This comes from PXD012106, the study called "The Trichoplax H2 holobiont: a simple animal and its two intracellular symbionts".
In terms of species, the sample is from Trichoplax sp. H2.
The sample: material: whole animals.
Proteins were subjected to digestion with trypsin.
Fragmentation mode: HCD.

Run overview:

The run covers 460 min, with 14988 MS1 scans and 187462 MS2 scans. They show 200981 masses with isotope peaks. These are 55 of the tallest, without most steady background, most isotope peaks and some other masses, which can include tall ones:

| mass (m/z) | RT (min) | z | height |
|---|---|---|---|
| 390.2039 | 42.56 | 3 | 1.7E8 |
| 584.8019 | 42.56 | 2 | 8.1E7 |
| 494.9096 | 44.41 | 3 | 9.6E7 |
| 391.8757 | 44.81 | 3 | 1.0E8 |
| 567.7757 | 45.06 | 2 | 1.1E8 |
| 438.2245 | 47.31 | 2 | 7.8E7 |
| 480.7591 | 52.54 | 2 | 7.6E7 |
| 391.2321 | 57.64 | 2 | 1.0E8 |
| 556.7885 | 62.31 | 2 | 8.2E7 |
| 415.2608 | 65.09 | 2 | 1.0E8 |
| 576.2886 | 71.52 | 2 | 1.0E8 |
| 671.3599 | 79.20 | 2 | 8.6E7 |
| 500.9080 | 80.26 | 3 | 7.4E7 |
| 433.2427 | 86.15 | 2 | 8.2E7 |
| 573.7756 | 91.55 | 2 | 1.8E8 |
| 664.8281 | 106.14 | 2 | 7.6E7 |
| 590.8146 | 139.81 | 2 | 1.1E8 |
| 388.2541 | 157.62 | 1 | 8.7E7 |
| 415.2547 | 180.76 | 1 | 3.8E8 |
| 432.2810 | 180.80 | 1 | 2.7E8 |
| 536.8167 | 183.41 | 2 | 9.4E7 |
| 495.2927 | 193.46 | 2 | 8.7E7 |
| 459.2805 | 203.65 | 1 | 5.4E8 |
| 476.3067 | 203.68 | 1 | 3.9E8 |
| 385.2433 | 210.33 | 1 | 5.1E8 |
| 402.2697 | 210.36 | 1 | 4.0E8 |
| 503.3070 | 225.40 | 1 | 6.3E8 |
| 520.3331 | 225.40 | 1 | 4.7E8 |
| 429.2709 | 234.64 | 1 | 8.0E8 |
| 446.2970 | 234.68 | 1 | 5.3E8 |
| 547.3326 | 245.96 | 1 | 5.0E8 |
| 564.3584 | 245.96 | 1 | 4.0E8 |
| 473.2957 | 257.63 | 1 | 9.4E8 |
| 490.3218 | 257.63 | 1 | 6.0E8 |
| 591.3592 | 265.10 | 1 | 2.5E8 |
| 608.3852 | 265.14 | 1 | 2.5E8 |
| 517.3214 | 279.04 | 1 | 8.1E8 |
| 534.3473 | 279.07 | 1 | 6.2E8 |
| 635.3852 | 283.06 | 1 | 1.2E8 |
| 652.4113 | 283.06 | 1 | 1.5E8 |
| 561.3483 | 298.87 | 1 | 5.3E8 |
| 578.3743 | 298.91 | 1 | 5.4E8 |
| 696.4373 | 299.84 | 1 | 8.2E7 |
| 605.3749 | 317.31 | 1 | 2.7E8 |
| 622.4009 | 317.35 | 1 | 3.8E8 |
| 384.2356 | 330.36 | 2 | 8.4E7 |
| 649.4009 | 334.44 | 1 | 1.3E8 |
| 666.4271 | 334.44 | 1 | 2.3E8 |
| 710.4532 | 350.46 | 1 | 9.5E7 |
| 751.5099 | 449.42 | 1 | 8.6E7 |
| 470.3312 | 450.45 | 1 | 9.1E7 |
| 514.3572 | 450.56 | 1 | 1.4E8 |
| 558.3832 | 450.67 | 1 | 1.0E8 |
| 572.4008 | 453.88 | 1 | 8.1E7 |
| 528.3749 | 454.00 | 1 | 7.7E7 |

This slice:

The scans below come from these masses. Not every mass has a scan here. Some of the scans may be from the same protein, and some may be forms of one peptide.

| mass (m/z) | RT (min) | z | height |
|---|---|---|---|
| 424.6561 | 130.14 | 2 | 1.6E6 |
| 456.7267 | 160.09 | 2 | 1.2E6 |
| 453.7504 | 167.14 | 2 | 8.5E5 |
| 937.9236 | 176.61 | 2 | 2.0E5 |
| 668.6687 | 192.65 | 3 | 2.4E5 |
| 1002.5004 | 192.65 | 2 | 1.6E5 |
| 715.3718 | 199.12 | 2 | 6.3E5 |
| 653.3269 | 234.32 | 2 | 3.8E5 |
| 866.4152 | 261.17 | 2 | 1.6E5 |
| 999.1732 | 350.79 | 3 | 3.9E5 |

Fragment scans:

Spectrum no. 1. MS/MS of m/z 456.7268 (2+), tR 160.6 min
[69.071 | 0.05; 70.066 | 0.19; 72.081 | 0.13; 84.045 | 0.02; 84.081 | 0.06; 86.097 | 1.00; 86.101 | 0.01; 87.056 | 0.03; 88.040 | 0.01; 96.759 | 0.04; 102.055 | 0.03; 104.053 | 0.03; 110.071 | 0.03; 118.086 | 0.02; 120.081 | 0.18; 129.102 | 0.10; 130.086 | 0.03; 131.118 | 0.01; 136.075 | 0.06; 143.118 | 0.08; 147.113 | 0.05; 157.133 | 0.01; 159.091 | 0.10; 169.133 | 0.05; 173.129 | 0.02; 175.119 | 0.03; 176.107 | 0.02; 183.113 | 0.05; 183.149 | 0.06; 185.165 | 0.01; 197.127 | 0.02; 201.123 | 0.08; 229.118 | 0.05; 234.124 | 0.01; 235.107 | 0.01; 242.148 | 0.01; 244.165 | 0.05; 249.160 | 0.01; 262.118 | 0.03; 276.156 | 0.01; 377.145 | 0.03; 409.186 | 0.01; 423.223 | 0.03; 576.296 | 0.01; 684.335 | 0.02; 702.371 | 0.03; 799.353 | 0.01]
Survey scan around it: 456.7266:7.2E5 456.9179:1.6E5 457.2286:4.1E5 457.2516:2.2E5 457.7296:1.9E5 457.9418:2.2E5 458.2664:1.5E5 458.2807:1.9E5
What it could be: {"IDFNFEK": "99%"}
Peak annotations: 84.05 = imm(E-H2O); 84.08 = imm(K-NH3); 86.10 = imm(L/I); 87.06 = imm(N); 88.04 = imm(D); 102.06 = imm(E); 120.08 = imm(F); 129.10 = y1-H2O; 130.09 = y1-NH3; 147.11 = y1; 201.12 = a2; 229.12 = b2; 234.12 = int(FN-CO); 262.12 = int(FN); 276.16 = y2; 377.15 = int(DFN); 409.19 = int(FNF); 423.22 = y3; 684.34 = y5; 799.35 = y6

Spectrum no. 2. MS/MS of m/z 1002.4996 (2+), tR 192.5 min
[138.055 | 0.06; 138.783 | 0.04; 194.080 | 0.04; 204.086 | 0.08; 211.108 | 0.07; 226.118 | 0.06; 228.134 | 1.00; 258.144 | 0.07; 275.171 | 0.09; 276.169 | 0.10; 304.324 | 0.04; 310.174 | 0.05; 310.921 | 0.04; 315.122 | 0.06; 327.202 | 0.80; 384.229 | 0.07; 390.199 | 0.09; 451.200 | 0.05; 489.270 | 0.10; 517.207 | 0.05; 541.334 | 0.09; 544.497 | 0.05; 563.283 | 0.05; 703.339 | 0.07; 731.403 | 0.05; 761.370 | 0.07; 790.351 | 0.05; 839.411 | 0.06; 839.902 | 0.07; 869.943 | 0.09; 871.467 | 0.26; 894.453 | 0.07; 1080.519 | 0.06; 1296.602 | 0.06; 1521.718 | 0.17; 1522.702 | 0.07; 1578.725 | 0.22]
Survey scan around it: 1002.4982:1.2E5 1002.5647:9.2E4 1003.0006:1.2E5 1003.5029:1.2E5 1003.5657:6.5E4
What it could be: {"VQVVGPQTDADYEIVDQK": "99%"}
Peak annotations: 211.11 = b2-NH3; 226.12 = int(PQ); 228.13 = b2; 258.14 = y2-NH3; 275.17 = y2; 310.17 = b3-NH3; 327.20 = b3; 390.20 = y3; 489.27 = y4; 731.40 = y6; 761.37 = y13(2+); 839.41 = y15(2+); 894.45 = y7; 1080.52 = y9; 1296.60 = y11; 1521.72 = y13; 1578.73 = y14

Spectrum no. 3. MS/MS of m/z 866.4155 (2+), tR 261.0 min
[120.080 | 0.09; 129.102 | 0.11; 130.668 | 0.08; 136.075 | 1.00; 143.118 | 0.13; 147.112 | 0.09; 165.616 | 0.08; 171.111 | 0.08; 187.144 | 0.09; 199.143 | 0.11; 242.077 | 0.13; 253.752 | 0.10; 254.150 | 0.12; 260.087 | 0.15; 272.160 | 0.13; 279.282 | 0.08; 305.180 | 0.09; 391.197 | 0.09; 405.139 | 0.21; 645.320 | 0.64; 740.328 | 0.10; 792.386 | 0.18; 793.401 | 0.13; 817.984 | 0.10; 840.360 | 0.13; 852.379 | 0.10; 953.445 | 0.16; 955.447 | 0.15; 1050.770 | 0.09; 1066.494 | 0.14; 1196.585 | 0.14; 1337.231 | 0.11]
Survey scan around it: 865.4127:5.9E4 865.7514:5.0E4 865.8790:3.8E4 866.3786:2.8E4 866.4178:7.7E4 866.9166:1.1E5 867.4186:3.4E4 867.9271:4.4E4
What it could be: {"DGSYLIQYFPNETGK": "99%"}
Peak annotations: 120.08 = imm(F); 129.10 = y1-H2O; 136.08 = imm(Y); 147.11 = y1; 242.08 = b3-H2O; 260.09 = b3; 305.18 = y3; 405.14 = b4-H2O; 645.32 = y6; 792.39 = y7; 955.45 = y8; 1066.49 = y9-NH3; 1196.59 = y10

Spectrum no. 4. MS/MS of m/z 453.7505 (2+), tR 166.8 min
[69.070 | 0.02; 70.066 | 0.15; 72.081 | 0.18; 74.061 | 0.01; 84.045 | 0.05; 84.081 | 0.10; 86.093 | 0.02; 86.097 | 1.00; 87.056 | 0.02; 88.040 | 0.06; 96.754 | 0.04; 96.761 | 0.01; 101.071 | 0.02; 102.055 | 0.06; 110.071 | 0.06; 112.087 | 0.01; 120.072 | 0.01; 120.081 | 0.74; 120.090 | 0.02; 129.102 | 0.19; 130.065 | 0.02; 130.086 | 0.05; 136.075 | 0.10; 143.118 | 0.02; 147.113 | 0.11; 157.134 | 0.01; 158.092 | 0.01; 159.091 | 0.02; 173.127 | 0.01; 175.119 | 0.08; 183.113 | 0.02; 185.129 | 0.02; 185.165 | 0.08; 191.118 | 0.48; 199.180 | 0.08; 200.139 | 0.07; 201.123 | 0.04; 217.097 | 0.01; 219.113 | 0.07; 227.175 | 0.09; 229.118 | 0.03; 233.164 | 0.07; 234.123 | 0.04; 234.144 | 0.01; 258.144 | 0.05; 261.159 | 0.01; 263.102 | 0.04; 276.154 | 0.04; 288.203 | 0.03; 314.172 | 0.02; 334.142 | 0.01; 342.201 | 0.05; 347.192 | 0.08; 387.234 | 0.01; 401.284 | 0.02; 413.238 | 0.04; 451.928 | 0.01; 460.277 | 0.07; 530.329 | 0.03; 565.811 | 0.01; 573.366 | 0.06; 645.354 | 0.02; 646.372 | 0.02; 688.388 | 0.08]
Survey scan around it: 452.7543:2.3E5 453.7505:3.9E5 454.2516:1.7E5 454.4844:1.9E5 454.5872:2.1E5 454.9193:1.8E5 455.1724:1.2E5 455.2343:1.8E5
What it could be: {"AFDLLAEK": "99%"}
Peak annotations: 84.05 = imm(E-H2O); 84.08 = imm(K-NH3); 86.10 = imm(L/I); 88.04 = imm(D); 102.06 = imm(E); 120.08 = imm(F); 129.10 = y1-H2O; 130.09 = y1-NH3; 147.11 = y1; 157.13 = int(LA-CO); 185.13 = int(LA); 191.12 = a2; 199.18 = int(LL-CO); 201.12 = int(DL-CO); 219.11 = b2; 227.18 = int(LL); 229.12 = int(DL); 258.14 = y2-H2O; 263.10 = int(FD); 276.15 = y2; 314.17 = int(LAE); 334.14 = b3; 342.20 = int(DLL); 347.19 = y3; 413.24 = int(DLLA); 460.28 = y4; 573.37 = y5; 688.39 = y6

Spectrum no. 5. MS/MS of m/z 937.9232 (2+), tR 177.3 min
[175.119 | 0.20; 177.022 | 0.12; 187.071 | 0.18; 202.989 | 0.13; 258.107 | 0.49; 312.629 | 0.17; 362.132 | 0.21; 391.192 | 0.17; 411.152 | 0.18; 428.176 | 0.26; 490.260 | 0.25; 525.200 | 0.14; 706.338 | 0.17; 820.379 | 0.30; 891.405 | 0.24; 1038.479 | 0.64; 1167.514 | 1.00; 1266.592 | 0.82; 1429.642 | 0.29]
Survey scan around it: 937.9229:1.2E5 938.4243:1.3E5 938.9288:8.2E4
What it could be: {"STGEAYVEFANTDVSER": "99%"}
Peak annotations: 175.12 = y1; 187.07 = int(GE); 258.11 = int(GEA); 391.19 = y3; 428.18 = b5-H2O; 490.26 = y4; 706.34 = y6; 820.38 = y7; 891.41 = y8; 1038.48 = y9; 1167.51 = y10; 1266.59 = y11; 1429.64 = y12

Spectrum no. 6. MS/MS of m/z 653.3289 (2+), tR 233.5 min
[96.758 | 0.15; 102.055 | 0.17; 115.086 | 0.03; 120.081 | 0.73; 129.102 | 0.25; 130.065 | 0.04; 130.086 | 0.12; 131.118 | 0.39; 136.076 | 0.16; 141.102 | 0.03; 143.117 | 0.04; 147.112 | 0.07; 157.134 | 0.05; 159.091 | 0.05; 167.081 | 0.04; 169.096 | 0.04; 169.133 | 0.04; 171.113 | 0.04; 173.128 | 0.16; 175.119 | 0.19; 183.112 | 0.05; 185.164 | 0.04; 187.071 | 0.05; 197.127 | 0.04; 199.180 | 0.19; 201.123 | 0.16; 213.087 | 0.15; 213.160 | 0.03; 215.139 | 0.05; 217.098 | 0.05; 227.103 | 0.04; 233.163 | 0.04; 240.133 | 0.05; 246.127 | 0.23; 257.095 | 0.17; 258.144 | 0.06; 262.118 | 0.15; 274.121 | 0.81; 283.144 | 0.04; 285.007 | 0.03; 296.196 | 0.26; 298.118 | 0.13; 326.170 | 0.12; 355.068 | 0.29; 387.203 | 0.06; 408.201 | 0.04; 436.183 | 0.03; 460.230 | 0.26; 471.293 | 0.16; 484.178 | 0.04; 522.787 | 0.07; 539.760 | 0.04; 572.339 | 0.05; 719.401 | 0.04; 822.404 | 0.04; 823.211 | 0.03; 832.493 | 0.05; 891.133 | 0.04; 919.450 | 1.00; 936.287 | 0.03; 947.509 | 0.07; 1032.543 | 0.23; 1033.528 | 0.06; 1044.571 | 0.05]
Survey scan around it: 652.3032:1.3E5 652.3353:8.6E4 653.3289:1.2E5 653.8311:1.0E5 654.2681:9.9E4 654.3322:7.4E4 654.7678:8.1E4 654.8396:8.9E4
What it could be: {"LC(cam)LPEEFIER": "90%"}
Peak annotations: 102.06 = imm(E); 120.08 = imm(F); 175.12 = y1; 227.10 = int(PE); 246.13 = a2; 274.12 = b2; 387.20 = b3; 460.23 = y7(2+); 822.40 = y6; 919.45 = y7; 1032.54 = y8
Probably mixed in: FNPDLFTPNIK/2 at m/z 653.35, with 147.11 = y1; 262.12 = b2; 471.29 = y4; 572.34 = y5; 832.49 = y7; 1044.57 = y9

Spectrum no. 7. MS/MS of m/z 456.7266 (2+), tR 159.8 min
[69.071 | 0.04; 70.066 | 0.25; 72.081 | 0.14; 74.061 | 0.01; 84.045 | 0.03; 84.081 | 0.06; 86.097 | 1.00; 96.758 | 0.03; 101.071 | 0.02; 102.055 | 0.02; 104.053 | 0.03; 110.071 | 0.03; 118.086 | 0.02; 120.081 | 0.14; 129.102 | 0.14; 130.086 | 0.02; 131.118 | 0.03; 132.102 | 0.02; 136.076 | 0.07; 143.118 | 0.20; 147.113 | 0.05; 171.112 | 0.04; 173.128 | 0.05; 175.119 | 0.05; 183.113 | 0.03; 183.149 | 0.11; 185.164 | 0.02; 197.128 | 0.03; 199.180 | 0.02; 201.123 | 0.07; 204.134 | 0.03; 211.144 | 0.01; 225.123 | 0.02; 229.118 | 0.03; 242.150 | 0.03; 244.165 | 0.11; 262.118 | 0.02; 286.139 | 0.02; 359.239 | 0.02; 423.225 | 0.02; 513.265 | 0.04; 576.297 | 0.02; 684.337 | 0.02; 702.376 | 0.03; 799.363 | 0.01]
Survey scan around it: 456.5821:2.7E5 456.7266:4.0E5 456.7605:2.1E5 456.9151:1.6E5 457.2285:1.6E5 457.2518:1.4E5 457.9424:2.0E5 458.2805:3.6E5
Same precursor as scan 1. Recurring here: scan 1's b2, y1, y3, y5 and y6.
What it could be: {"IDFNFEK": "90%"}
Peak annotations: 84.05 = imm(E-H2O); 84.08 = imm(K-NH3); 86.10 = imm(L/I); 102.06 = imm(E); 120.08 = imm(F); 129.10 = y1-H2O; 130.09 = y1-NH3; 147.11 = y1; 201.12 = a2; 229.12 = b2; 262.12 = int(FN); 423.23 = y3; 684.34 = y5; 799.36 = y6

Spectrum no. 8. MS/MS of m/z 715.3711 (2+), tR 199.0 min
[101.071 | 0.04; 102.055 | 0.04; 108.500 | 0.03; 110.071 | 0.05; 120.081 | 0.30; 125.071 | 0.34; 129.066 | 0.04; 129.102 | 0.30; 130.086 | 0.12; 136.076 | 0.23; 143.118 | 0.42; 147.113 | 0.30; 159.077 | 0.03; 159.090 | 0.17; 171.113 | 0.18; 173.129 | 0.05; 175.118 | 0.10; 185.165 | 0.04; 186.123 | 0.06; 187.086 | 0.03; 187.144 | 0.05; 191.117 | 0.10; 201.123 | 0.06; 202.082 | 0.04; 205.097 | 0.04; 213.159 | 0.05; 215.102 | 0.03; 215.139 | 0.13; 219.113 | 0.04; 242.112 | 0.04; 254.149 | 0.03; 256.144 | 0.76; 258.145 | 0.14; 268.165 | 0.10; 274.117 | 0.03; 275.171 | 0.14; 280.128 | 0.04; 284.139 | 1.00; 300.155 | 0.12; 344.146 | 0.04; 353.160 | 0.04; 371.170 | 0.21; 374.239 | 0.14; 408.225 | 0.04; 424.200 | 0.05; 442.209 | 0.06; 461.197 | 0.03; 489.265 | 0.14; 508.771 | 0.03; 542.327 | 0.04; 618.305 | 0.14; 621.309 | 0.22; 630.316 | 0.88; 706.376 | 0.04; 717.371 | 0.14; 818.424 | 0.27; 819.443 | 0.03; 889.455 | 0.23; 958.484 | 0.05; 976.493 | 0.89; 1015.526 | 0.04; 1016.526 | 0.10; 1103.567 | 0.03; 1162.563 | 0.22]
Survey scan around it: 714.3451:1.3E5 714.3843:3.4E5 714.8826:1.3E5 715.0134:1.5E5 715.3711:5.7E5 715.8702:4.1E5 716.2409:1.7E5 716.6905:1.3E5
What it could be: {"GLPWSATVEDVQK": "99%"}
Peak annotations: 101.07 = imm(Q); 102.06 = imm(E); 129.10 = y1-H2O; 130.09 = y1-NH3; 143.12 = a2; 147.11 = y1; 159.08 = int(SA); 159.09 = imm(W); 171.11 = b2; 173.13 = int(TV-CO); 201.12 = int(TV); 215.10 = int(DV); 256.14 = int(PW-CO); 258.15 = y2-NH3; 268.17 = b3; 274.12 = int(WS); 275.17 = y2; 284.14 = int(PW); 344.15 = int(VED); 353.16 = int(PWS-H2O); 371.17 = int(PWS); 374.24 = y3; 442.21 = int(PWSA); 489.27 = y4; 618.31 = y5; 621.31 = y11-H2O(2+); 630.32 = y11(2+); 717.37 = y6; 818.42 = y7; 889.46 = y8; 958.48 = y9-H2O; 976.49 = y9; 1162.56 = y10

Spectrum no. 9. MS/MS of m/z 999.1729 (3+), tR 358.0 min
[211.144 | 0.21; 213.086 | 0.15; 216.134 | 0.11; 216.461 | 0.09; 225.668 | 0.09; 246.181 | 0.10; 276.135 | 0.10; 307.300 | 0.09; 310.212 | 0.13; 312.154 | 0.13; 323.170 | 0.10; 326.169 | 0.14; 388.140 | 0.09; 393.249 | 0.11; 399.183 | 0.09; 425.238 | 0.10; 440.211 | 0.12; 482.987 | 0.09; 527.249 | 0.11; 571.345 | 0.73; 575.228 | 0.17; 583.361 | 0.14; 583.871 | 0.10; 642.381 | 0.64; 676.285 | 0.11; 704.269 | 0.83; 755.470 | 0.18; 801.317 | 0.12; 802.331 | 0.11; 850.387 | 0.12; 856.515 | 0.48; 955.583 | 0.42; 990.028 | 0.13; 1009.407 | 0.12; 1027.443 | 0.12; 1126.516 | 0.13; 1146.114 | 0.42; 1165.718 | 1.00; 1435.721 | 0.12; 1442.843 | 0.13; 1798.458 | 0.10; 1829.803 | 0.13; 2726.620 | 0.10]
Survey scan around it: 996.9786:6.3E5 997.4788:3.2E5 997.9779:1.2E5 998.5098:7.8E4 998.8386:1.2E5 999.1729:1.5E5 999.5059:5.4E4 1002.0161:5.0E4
What it could be: unknown

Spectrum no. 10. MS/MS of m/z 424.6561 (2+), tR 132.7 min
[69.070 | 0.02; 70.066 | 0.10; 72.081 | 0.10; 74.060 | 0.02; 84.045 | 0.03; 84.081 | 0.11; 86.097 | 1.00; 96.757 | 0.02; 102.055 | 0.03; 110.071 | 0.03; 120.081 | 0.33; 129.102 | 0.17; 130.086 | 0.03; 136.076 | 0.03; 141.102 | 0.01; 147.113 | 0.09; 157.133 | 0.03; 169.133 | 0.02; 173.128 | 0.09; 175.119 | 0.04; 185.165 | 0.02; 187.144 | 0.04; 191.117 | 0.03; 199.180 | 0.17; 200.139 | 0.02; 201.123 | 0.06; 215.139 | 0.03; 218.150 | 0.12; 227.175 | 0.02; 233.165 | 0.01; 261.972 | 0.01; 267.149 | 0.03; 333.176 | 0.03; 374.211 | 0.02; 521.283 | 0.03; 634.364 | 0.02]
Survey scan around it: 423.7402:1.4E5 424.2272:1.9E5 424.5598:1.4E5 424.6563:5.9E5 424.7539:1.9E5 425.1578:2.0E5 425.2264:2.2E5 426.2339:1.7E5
What it could be: unassigned

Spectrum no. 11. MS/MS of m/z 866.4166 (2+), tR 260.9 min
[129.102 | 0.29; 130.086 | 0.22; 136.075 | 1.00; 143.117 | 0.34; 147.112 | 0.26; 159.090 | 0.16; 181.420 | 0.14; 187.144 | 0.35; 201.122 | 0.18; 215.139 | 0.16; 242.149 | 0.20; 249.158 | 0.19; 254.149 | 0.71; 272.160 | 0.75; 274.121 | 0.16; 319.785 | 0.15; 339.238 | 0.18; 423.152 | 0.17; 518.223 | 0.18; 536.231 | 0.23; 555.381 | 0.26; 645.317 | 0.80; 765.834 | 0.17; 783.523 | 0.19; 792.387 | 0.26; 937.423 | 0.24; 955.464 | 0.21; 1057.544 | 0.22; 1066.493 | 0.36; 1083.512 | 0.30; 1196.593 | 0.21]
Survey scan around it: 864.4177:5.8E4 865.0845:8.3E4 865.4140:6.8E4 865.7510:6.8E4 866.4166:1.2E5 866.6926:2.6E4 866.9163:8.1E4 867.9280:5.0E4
Same precursor as scan 3 and at about the same time. The peaks in common include that scan's y1, y6, y7, y8 and y10.
What it could be: {"DGSYLIQYFPNETGK": "99%"}
Peak annotations: 129.10 = y1-H2O; 130.09 = y1-NH3; 136.08 = imm(Y); 147.11 = y1; 242.15 = int(IQ); 423.15 = b4; 518.22 = b5-H2O; 536.23 = b5; 645.32 = y6; 792.39 = y7; 937.42 = y8-H2O; 955.46 = y8; 1066.49 = y9-NH3; 1083.51 = y9; 1196.59 = y10

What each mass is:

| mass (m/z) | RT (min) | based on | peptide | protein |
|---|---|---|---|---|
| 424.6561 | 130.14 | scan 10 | unassigned | - |
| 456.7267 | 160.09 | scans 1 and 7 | IDFNFEK | AP-1 complex subunit gamma (B3S7H4) |
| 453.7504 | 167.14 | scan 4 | AFDLLAEK | BTB domain-containing protein (B3RY70) |
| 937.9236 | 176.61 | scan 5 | STGEAYVEFANTDVSER | RRM domain-containing protein (B3S5D8) |
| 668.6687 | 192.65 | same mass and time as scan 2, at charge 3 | VQVVGPQTDADYEIVDQK | Filamin (B3SCV8) |
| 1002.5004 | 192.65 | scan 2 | VQVVGPQTDADYEIVDQK | Filamin (B3SCV8) |
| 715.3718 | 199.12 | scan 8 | GLPWSATVEDVQK | RRM domain-containing protein (B3S5D8) |
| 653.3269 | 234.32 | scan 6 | LC(cam)LPEEFIER | BTB domain-containing protein (B3RY70) |
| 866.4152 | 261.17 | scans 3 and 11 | DGSYLIQYFPNETGK | Filamin (B3SCV8) |
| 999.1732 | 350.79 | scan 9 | unassigned | - |

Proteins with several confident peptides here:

- Scans 2, 3 and 11: 2 peptides of Filamin (TRIADDRAFT_8960, B3SCV8, Trichoplax adhaerens). These scans cover residues 33-65 of its 87 residues.
- Scans 4 and 6: 2 peptides of BTB domain-containing protein (TRIADDRAFT_25991, B3RY70, Trichoplax adhaerens). These scans cover residues 78-87 and 189-196 of its 230 residues.
- Scans 5 and 8: 2 peptides of RRM domain-containing protein (TRIADDRAFT_29141, B3S5D8, Trichoplax adhaerens). These scans cover residues 13-25 and 146-162 of its 339 residues.